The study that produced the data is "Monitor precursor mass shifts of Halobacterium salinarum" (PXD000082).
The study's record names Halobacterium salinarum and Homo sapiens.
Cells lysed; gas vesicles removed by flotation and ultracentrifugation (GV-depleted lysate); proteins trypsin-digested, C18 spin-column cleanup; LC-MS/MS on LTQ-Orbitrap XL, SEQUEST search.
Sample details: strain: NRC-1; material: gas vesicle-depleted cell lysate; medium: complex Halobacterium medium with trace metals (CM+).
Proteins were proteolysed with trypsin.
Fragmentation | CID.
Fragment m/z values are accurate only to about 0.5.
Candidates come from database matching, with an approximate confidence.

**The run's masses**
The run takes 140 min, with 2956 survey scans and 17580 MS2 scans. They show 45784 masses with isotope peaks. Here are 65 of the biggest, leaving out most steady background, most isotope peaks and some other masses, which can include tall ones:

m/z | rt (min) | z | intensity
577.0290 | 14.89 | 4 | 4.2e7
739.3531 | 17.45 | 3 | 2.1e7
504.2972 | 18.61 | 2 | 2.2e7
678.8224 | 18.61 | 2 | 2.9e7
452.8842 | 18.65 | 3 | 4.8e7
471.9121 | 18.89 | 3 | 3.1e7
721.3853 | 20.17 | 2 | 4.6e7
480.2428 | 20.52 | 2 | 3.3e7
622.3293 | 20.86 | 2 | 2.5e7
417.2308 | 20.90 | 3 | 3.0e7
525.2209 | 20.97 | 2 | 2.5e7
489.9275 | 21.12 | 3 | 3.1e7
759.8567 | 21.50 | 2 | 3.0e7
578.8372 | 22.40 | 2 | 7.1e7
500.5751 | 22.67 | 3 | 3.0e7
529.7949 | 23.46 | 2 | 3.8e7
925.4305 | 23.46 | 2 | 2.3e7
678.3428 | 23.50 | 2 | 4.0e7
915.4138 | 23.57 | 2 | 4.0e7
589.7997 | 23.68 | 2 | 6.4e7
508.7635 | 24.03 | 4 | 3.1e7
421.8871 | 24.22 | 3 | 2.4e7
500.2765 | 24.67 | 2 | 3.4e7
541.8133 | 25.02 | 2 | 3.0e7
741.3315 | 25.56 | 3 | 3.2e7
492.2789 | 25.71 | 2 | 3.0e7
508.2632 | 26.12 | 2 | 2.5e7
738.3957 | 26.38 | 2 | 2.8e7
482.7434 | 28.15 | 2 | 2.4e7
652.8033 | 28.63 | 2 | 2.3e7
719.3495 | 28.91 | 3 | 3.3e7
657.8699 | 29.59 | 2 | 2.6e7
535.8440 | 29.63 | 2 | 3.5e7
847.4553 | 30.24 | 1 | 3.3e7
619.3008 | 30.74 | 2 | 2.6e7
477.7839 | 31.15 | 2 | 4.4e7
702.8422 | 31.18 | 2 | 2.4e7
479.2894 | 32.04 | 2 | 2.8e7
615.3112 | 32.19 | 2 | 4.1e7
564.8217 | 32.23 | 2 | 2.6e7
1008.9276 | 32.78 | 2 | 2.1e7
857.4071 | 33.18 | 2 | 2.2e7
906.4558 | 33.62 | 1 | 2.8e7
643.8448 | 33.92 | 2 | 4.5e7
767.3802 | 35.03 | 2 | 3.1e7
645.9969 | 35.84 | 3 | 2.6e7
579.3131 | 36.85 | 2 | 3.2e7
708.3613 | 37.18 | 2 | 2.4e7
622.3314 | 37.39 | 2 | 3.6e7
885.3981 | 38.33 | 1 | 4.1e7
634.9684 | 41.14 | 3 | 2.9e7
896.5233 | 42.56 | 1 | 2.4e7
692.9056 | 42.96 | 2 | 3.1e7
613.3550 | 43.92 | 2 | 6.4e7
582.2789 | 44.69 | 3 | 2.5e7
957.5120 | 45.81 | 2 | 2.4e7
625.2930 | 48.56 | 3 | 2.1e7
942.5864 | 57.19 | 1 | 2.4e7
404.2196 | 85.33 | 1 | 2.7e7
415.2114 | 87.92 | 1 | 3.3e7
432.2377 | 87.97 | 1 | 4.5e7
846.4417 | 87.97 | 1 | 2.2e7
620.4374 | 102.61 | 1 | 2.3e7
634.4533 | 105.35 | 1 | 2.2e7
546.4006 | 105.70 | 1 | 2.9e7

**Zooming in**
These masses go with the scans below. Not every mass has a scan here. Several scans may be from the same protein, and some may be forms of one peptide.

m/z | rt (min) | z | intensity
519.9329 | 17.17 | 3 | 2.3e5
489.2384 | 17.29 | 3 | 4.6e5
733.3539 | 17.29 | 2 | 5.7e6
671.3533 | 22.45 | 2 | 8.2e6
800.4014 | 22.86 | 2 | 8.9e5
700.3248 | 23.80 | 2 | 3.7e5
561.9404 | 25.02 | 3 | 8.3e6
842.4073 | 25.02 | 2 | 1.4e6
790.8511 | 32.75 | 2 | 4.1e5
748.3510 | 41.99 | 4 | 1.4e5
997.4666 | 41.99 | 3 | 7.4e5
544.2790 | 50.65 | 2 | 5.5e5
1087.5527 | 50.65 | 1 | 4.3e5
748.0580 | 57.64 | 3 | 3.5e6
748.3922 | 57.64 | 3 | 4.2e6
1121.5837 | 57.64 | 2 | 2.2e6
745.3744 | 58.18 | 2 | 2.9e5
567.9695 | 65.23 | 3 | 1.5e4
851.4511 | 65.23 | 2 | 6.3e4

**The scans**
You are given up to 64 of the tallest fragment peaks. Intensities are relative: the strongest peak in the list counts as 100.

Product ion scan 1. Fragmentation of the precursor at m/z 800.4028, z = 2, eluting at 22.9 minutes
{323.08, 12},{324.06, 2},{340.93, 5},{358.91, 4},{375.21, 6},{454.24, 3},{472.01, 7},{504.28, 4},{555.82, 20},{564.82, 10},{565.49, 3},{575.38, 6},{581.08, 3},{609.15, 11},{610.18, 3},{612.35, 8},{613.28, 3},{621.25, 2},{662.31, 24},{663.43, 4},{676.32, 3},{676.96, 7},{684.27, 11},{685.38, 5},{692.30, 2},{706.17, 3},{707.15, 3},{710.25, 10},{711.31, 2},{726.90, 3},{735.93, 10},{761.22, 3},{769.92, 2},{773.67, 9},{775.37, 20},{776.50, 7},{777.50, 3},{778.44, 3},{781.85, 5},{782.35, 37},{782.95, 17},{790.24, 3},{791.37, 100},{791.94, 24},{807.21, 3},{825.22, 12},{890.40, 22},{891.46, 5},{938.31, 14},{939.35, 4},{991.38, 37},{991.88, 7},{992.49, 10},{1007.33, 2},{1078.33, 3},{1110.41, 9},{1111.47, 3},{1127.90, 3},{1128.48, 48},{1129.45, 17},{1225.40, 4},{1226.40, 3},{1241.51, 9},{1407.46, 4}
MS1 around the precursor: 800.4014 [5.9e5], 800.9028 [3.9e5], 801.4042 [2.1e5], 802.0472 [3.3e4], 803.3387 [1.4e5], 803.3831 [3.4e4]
Candidates: {"(+42.01)-STQLHTDISAETVR": "very high"}
Identified fragments: b3 = 358.91 | y3 = 375.21 | b4-H2O = 454.24 | b4 = 472.01 | y4 = 504.28 | y10-H2O++ = 555.82 | y10++ = 564.82 | b5 = 609.15 | b5 iso1 = 610.18 | y11-H2O++ = 612.35 | y11++ = 621.25 | y6 = 662.31 | y6 iso1 = 663.43 | b6-H2O = 692.30 | b6 = 710.25 | b6 iso1 = 711.31 | y13++ = 735.93 | y7 = 775.37 | y7 iso1 = 776.50 | p-H2O++ = 791.37 | b7-H2O = 807.21 | b7 = 825.22 | y8 = 890.40 | y8 iso1 = 891.46 | b8 = 938.31 | b8 iso1 = 939.35 | y9 = 991.38 | b9-H2O = 1007.33 | b10-H2O = 1078.33 | y10-H2O = 1110.41 | y10 = 1128.48 | y10 iso1 = 1129.45 | b11 = 1225.40 | b11 iso1 = 1226.40 | y11 = 1241.51

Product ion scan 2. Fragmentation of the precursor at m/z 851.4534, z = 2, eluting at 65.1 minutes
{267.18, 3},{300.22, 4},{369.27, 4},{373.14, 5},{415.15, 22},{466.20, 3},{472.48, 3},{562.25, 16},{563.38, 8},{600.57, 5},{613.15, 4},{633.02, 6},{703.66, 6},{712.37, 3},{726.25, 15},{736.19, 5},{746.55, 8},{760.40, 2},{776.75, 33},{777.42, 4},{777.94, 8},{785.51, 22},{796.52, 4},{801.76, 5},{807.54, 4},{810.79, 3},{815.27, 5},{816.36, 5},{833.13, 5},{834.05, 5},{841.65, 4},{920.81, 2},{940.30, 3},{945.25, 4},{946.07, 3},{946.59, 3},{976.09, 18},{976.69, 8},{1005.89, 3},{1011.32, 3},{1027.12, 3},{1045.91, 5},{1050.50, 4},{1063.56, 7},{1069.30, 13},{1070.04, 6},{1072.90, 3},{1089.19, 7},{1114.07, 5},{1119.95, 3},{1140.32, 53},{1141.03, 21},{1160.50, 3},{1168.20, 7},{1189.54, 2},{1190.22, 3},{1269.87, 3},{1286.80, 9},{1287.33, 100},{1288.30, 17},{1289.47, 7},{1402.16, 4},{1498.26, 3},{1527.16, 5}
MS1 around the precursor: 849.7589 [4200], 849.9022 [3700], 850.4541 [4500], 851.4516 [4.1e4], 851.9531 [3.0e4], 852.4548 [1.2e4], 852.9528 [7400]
Candidates: {"LDALEALDDLAFPSVI": "very high"}
Identified fragments: y4 = 415.15 | y5 = 562.25 | y5 iso1 = 563.38 | b6 = 613.15 | y6 = 633.02 | b7 = 726.25 | y7 = 746.55 | y9 = 976.09 | b10 = 1069.30 | b11 = 1140.32 | y11 = 1160.50 | b12 = 1287.33 | b12 iso1 = 1288.30

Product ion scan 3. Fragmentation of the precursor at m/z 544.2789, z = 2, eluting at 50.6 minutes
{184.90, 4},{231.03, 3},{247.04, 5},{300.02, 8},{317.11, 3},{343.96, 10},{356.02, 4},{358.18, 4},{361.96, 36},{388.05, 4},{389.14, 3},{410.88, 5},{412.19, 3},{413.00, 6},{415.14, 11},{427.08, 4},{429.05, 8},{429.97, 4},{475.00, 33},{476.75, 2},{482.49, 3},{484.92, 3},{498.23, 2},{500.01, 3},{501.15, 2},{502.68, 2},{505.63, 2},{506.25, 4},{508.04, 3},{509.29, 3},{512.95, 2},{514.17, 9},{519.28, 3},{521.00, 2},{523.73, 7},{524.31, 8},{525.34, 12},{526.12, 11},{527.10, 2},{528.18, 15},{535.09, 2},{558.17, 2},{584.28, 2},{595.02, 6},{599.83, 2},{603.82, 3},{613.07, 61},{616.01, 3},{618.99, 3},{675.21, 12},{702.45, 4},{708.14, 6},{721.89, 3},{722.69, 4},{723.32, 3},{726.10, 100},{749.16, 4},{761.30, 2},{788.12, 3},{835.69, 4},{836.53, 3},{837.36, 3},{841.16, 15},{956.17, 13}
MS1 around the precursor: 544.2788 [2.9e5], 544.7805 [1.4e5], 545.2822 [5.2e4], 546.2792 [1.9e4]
Compared with scan 2, this peptide measures about 614.35 Da lighter. Shared peaks include that scan's b6 and b7. Moved by the same mass: scan 2's y9 to 361.96 (y3 here).
Candidates: {"LDALEALDDL": "very high"}
Identified fragments: y2 = 247.04 | b3 = 300.02 | y3-H2O = 343.96 | y3 = 361.96 | b4 = 413.00 | y4 = 475.00 | y5-H2O = 528.18 | b6-H2O = 595.02 | b6 = 613.07 | y6 = 675.21 | b7-H2O = 708.14 | b7 = 726.10 | y7 = 788.12 | b8 = 841.16 | b9 = 956.17

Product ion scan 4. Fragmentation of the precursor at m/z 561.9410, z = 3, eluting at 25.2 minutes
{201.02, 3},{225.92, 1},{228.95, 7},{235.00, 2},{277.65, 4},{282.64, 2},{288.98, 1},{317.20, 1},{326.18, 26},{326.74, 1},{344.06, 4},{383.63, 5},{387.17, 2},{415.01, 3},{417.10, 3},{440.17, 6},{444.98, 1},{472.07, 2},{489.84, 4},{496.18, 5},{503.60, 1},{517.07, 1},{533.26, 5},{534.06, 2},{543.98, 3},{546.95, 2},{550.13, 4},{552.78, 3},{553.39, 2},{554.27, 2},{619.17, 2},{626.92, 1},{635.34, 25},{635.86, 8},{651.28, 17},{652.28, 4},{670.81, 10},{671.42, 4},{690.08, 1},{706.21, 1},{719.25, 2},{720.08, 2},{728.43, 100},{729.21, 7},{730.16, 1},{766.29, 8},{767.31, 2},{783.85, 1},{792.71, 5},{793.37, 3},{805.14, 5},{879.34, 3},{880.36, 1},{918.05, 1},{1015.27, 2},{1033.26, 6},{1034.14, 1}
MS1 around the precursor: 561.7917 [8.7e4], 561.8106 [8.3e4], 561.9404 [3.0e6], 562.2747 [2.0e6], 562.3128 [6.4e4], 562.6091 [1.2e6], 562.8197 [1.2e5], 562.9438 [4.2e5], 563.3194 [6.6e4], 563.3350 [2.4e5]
Candidates: {"VEDAFGSVIDPHQNR": "very high"}
Identified fragments: a2 = 201.02 | b2 = 228.95 | y4++ = 277.65 | y5++ or b3-H2O = 326.18 | b3 = 344.06 | y6++ = 383.63 | b4 = 415.01 | y3 = 417.10 | y7++ = 440.17 | y8++ = 489.84 | y9++ = 533.26 | y10-H2O++ = 552.78 | y11++ = 635.34 | y5 = 651.28 | y5 iso1 = 652.28 | y12++ = 670.81 | y13-H2O++ = 719.25 | y13++ = 728.43 | y6 = 766.29 | y6 iso1 = 767.31 | y14++ = 792.71 | b8 = 805.14 | y7 = 879.34 | y7 iso1 = 880.36 | b10 = 1033.26 | b10 iso1 = 1034.14

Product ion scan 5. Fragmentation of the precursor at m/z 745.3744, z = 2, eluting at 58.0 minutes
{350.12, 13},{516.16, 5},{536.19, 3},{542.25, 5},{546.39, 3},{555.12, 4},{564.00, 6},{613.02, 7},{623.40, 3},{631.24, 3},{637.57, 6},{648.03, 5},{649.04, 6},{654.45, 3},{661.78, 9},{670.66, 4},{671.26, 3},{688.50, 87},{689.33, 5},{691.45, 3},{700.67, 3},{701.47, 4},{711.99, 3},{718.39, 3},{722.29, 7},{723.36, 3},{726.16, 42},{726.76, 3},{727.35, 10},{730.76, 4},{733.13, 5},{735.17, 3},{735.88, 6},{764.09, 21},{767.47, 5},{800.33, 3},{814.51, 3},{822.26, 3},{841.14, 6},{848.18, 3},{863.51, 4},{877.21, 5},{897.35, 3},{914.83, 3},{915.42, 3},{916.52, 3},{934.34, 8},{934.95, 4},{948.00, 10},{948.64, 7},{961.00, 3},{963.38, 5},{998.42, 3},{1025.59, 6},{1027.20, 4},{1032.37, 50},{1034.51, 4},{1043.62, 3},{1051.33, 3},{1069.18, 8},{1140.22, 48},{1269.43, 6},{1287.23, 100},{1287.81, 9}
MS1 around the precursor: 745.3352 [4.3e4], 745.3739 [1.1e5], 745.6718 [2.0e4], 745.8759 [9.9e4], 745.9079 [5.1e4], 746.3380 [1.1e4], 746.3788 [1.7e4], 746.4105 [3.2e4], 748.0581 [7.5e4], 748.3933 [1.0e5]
Compared with scan 2, this peptide measures about 212.16 Da lighter. The peaks in common include scan 2's b6, b7, b10, b11 and b12. Moved by the same mass: that scan's y5 to 350.12 (y3 here), y9 to 764.09 (y7 here), y11 to 948.00 (y9 here).
Candidates: {"LDALEALDDLAFPS": "very high"}
Identified fragments: y3 = 350.12 | b6 = 613.02 | y6 = 649.04 | b7 = 726.16 | y7 = 764.09 | b8 = 841.14 | y8 = 877.21 | y9 = 948.00 | b10-H2O = 1051.33 | b10 = 1069.18 | b11 = 1140.22 | b12-H2O = 1269.43 | b12 = 1287.23

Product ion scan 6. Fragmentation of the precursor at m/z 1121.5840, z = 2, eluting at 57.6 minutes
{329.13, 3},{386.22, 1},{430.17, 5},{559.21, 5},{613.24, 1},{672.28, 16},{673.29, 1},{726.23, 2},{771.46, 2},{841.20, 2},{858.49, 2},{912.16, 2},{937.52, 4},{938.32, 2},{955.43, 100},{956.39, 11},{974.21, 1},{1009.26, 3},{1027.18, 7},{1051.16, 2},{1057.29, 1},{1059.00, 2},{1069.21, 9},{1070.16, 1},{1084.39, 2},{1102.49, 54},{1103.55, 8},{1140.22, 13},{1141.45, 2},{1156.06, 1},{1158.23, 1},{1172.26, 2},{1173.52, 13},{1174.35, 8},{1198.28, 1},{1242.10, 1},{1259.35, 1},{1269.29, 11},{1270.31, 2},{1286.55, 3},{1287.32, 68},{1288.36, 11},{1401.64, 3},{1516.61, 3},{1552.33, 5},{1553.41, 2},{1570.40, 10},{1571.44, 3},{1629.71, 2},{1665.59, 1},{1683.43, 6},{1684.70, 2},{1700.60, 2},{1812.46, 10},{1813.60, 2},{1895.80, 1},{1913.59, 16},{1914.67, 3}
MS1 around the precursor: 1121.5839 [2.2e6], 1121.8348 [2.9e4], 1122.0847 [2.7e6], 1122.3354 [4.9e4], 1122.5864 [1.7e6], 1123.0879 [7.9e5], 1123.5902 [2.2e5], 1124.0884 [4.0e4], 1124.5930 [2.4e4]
Relative to scan 2, the neutral mass is about 540.26 Da heavier. Recurring here: that scan's b10, b11 and b12. Moved by the same mass: that scan's y4 to 955.43 (y9 here), y5 to 1102.49 (y10 here), y6 to 1173.52 (y11 here), y7 to 1286.55 (y12 here), y9 to 1516.61 (y14 here).
Candidates: {"LDALEALDDLAFPSVIETPGR": "very high"}
Identified fragments: y3 = 329.13 | y4 = 430.17 | y5 = 559.21 | y6 = 672.28 | y6 iso1 = 673.29 | y9-H2O = 937.52 | y9 = 955.43 | b10-H2O = 1051.16 | b10 = 1069.21 | b10 iso1 = 1070.16 | y10 = 1102.49 | y10 iso1 = 1103.55 | b11 = 1140.22 | y11 = 1173.52 | y11 iso1 = 1174.35 | b12-H2O or y12-NH3 = 1269.29 | y12 = 1286.55 | b12 = 1287.32 | b12 iso1 = 1288.36 | y13 = 1401.64 | y14 = 1516.61 | b15 = 1570.40 | b15 iso1 = 1571.44 | b18 = 1913.59 | b18 iso1 = 1914.67

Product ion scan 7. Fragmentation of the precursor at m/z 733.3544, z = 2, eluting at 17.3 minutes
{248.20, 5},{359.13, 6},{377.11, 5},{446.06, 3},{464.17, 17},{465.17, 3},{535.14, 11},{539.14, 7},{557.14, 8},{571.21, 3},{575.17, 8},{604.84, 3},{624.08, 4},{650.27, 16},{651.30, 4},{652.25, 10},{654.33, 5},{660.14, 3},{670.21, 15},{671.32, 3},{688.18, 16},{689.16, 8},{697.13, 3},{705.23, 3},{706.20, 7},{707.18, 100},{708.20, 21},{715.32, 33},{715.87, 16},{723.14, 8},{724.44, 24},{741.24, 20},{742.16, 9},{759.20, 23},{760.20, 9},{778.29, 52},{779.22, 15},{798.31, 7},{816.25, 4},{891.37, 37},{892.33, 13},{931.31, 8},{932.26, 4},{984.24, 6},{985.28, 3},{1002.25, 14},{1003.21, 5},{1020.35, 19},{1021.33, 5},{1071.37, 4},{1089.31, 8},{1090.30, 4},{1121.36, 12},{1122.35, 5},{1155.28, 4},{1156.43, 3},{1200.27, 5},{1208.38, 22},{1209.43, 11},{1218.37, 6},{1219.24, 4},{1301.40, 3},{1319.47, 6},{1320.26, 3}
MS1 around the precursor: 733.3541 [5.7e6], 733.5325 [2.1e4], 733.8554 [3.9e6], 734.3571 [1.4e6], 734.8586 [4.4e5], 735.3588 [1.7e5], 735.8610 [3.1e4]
Candidates: {"TGVSTELAGDASETK": "very high"}
Identified fragments: y2 = 248.20 | y3-H2O = 359.13 | y3 = 377.11 | y4 = 464.17 | y4 iso1 = 465.17 | y5 = 535.14 | b6-H2O = 557.14 | b6 = 575.17 | y12++ = 604.84 | y6 = 650.27 | y6 iso1 = 651.30 | y13++ = 654.33 | b7-H2O = 670.21 | b7-H2O iso1 = 671.32 | b7 = 688.18 | y7 = 707.18 | y7 iso1 = 708.20 | p-H2O++ = 724.44 | b8-H2O = 741.24 | b8-H2O iso1 = 742.16 | b8 = 759.20 | b8 iso1 = 760.20 | y8 = 778.29 | y8 iso1 = 779.22 | b9-H2O = 798.31 | b9 = 816.25 | y9 = 891.37 | y9 iso1 = 892.33 | b10 = 931.31 | b10 iso1 = 932.26 | b11-H2O = 984.24 | b11-H2O iso1 = 985.28 | b11 = 1002.25 | b11 iso1 = 1003.21 | y10 = 1020.35 | y10 iso1 = 1021.33 | b12-H2O = 1071.37 | b12 = 1089.31 | b12 iso1 = 1090.30 | y11 = 1121.36 | y11 iso1 = 1122.35 | b13-H2O = 1200.27 | y12 = 1208.38 | y12 iso1 = 1209.43 | b13 = 1218.37 | b13 iso1 = 1219.24 | b14-H2O = 1301.40 | b14 = 1319.47

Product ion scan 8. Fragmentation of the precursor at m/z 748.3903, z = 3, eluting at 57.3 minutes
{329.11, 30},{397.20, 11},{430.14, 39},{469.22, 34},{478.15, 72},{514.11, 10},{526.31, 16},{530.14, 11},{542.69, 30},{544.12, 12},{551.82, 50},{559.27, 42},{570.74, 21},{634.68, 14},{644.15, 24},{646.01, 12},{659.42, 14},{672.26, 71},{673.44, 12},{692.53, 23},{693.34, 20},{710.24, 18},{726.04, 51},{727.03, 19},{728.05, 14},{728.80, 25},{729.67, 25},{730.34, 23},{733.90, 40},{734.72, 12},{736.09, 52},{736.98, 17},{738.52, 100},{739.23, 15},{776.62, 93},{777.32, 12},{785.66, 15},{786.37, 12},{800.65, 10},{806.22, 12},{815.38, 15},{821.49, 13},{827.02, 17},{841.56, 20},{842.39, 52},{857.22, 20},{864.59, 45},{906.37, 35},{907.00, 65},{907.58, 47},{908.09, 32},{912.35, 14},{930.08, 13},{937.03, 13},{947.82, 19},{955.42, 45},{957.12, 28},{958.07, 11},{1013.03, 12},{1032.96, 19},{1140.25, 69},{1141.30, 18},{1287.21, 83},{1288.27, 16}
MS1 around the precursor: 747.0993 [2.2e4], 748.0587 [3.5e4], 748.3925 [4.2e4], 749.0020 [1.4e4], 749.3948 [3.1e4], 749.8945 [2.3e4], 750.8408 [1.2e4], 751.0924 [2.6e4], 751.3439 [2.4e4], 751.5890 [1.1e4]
Candidates: {"LDALEALDDLAFPSVIETPGR picked at isotope +1": "very high"}
Identified fragments: y3 = 329.11 | y4 = 430.14 | y9++ = 478.15 | b10-H2O++ = 526.31 | y10++ = 551.82 | y5 = 559.27 | b11++ = 570.74 | b12++ or y12++ = 644.15 | y6 = 672.26 | y6 iso1 = 673.44 | b14++ = 736.09 | y15++ = 815.38 | b16++ = 842.39 | b17++ = 907.00 | y9 = 955.42

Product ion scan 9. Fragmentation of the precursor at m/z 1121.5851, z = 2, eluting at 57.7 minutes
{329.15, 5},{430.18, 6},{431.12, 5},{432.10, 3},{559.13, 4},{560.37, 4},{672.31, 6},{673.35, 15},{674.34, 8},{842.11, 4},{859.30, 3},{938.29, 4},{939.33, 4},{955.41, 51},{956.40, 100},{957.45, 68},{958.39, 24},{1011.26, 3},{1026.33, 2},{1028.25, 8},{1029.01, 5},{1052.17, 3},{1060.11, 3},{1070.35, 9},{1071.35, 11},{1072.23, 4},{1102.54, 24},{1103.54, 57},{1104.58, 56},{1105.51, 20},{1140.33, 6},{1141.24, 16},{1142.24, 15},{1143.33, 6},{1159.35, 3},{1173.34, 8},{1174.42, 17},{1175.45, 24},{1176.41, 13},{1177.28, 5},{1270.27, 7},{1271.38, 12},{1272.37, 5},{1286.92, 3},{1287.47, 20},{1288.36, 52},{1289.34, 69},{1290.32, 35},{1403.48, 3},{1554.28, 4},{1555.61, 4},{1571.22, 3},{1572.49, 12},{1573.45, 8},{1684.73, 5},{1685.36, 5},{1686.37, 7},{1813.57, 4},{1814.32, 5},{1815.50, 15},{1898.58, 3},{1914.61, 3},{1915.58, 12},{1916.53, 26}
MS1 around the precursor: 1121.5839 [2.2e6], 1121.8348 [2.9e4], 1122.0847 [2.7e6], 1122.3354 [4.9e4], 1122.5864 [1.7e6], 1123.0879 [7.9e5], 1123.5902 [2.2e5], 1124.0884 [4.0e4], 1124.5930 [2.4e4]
The same precursor as scan 6 and at about the same time. The peaks in common include that scan's b11, b12, y3, y4, y5, y6, y9 and y10.
Candidates: {"LDALEALDDLAFPSVIETPGR": "high"}
Identified fragments: y3 = 329.15 | y4 = 430.18 | y5 = 559.13 | y6 = 672.31 | b9-NH3 = 939.33 | y9 = 955.41 | b9 = 956.40 | b9 iso1 = 957.45 | y10 = 1102.54 | b11 = 1140.33 | b12 = 1287.47

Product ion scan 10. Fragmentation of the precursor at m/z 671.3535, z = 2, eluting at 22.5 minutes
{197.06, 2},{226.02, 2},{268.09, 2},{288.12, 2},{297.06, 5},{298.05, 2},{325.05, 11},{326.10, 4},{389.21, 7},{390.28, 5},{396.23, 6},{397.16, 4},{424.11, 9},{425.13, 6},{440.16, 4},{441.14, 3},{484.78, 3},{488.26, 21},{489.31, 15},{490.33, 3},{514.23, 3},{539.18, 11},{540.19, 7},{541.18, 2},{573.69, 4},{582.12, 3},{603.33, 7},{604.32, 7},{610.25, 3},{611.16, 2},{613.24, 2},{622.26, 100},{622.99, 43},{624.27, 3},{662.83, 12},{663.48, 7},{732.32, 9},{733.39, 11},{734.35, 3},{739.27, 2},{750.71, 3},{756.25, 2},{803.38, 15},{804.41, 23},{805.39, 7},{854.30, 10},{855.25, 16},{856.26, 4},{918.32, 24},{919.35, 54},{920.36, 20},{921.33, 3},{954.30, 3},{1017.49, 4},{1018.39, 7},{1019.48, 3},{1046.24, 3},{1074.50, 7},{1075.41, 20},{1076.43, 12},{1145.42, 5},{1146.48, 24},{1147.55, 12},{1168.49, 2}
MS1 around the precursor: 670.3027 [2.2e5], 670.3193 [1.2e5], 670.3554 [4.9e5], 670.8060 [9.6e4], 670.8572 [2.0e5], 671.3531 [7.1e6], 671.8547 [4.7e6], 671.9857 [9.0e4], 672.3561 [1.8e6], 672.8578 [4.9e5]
Candidates: {"VPAGVDAEDVTIR": "very high"}
Identified fragments: b2 = 197.06 | b3 = 268.09 | y2 = 288.12 | a4 = 297.06 | b4 = 325.05 | y3 = 389.21 | a5 = 396.23 | b5 = 424.11 | y4 = 488.26 | b6 = 539.18 | y5 = 603.33 | b7 = 610.25 | y12++ = 622.26 | y6 = 732.32 | b8 = 739.27 | y7 = 803.38 | b9 = 854.30 | y8 = 918.32 | y9 = 1017.49 | y10 = 1074.50 | y11 = 1145.42

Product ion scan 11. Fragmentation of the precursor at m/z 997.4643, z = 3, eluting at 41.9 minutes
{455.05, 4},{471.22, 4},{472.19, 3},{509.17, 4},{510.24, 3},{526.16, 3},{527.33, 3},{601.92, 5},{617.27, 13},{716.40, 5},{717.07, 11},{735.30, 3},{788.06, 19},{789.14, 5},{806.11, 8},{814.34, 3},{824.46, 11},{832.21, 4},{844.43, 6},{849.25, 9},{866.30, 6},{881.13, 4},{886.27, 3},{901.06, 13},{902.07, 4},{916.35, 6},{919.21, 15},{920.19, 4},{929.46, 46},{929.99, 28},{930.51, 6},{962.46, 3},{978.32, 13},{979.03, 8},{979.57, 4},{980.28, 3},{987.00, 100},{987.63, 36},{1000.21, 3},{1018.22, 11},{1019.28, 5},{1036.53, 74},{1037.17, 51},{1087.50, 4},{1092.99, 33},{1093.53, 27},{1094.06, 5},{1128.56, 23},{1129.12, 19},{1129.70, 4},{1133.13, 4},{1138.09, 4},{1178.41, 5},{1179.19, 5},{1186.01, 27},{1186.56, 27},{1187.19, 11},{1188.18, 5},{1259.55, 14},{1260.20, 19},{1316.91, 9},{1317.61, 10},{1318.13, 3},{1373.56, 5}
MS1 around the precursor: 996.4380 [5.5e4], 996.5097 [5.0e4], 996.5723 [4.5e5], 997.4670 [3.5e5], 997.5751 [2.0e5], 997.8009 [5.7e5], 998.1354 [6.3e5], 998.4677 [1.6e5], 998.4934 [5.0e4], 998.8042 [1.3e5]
Candidates: {"EDLDFDALVDPLSQTEDKDQVGAENAR": "very high"}
Identified fragments: b4-H2O = 455.05 | y6 = 617.27 | b6-H2O or y13++ = 717.07 | b6 = 735.30 | b7-H2O = 788.06 | b7-H2O iso1 = 789.14 | b7 = 806.11 | y15++ = 824.46 | y8 = 844.43 | b8 = 919.21 | b8 iso1 = 920.19 | y17++ = 929.46 | y18-NH3++ or y18-H2O++ = 978.32 | y18++ = 987.00 | b9 = 1018.22 | b9 iso1 = 1019.28 | y19++ = 1036.53 | y10 = 1087.50 | y20++ = 1092.99 | y21++ = 1128.56 | b20++ = 1138.09 | y22++ = 1186.56 | y23++ = 1259.55 | y24++ = 1317.61

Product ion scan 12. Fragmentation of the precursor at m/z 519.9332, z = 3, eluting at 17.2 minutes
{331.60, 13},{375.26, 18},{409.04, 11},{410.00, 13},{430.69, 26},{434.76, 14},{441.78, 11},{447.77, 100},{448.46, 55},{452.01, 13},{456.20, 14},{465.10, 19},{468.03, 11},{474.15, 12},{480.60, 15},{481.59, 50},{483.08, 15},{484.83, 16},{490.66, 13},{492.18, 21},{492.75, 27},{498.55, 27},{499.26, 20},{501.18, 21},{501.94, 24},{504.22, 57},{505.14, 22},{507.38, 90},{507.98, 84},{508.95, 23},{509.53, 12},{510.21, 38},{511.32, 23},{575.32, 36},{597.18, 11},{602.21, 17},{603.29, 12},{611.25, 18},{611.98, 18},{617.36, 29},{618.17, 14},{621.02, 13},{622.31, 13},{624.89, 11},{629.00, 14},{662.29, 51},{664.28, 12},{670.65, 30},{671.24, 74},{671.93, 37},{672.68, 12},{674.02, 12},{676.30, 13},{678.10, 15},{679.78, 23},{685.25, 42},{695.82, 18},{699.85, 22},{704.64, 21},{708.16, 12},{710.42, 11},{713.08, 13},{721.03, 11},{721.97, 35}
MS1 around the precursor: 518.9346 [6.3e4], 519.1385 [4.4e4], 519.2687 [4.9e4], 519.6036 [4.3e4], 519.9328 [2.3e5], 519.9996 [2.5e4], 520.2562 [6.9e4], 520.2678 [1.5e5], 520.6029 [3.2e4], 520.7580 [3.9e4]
Relative to scan 1, this peptide measures about 42.01 Da lighter. Recurring here: scan 1's y3, y4 and y6.
Candidates: {"STQLHTDISAETVR": "very high"}
Identified fragments: y3 = 375.26 | b9++ = 492.18 | y4 = 504.22 | y4 iso1 = 505.14 | y5 = 575.32 | y6 = 662.29 | y12++ = 685.25

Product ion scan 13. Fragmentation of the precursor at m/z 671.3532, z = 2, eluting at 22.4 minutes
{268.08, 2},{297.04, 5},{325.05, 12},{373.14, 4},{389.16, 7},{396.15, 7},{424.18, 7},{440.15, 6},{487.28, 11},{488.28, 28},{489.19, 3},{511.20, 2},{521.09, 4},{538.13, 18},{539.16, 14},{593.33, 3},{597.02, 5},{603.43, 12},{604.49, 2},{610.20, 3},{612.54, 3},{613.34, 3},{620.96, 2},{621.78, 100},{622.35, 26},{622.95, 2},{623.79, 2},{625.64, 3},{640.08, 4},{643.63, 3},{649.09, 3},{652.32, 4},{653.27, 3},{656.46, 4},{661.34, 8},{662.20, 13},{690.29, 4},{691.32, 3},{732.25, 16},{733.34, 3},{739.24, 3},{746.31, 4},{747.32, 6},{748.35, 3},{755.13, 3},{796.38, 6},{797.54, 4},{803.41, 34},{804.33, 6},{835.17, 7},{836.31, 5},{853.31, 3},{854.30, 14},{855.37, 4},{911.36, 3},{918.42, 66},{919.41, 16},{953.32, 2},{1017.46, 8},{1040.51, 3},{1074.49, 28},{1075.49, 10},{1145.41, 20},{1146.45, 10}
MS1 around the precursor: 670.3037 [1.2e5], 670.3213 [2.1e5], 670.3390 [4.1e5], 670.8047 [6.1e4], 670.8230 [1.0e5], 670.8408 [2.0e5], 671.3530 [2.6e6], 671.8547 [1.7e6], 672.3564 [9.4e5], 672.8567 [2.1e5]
Same precursor as scan 10 and at about the same time. Shared peaks include scan 10's y5, y6, y7, y8, y9, y10, y11 and y12++.
Candidates: {"VPAGVDAEDVTIR": "very high"}
Identified fragments: b3 = 268.08 | a4 = 297.04 | b4 = 325.05 | y3 = 389.16 | a5 = 396.15 | b5 = 424.18 | y4 = 488.28 | y4 iso1 = 489.19 | a6 = 511.20 | y10++ = 538.13 | y5 = 603.43 | y5 iso1 = 604.49 | b7 = 610.20 | y12++ = 621.78 | p-H2O++ = 662.20 | y6 = 732.25 | y6 iso1 = 733.34 | b8 = 739.24 | y7 = 803.41 | y7 iso1 = 804.33 | b9 = 854.30 | b9 iso1 = 855.37 | y8 = 918.42 | y8 iso1 = 919.41 | b10 = 953.32 | y9 = 1017.46 | y10 = 1074.49 | y10 iso1 = 1075.49 | y11 = 1145.41 | y11 iso1 = 1146.45

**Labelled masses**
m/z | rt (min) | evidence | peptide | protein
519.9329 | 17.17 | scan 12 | STQLHTDISAETVR | sufB2
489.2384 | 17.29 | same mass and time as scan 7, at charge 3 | TGVSTELAGDASETK | sufB2
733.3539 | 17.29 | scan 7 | TGVSTELAGDASETK | sufB2
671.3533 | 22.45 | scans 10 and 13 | VPAGVDAEDVTIR | sufB2
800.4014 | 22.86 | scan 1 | (+42.01)-STQLHTDISAETVR | sufB2
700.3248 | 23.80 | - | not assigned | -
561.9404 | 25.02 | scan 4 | VEDAFGSVIDPHQNR | sufB2
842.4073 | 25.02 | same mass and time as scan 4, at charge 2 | VEDAFGSVIDPHQNR | sufB2
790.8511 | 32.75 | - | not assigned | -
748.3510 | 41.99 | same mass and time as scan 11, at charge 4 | EDLDFDALVDPLSQTEDKDQVGAENAR | sufB2
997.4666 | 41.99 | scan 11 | EDLDFDALVDPLSQTEDKDQVGAENAR | sufB2
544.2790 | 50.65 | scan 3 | LDALEALDDL | sufB2
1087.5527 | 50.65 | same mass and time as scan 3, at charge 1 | LDALEALDDL | sufB2
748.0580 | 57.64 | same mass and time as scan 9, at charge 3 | LDALEALDDLAFPSVIETPGR | sufB2
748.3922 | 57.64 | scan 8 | LDALEALDDLAFPSVIETPGR picked at isotope +1 | sufB2
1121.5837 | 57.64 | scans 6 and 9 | LDALEALDDLAFPSVIETPGR | sufB2
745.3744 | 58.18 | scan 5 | LDALEALDDLAFPS | sufB2
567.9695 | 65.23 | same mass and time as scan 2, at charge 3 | LDALEALDDLAFPSVI | sufB2
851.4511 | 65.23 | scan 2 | LDALEALDDLAFPSVI | sufB2

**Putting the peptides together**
- Scans 1, 2, 3, 4, 5, 6, 7, 8, 9, 10, 11, 12 and 13: 9 peptides of SufB domain protein (sufB2, Q9HRV5). These scans cover residues 2-15, 32-52, 58-84, 101-115, 132-144 and 240-254 of its 404 residues.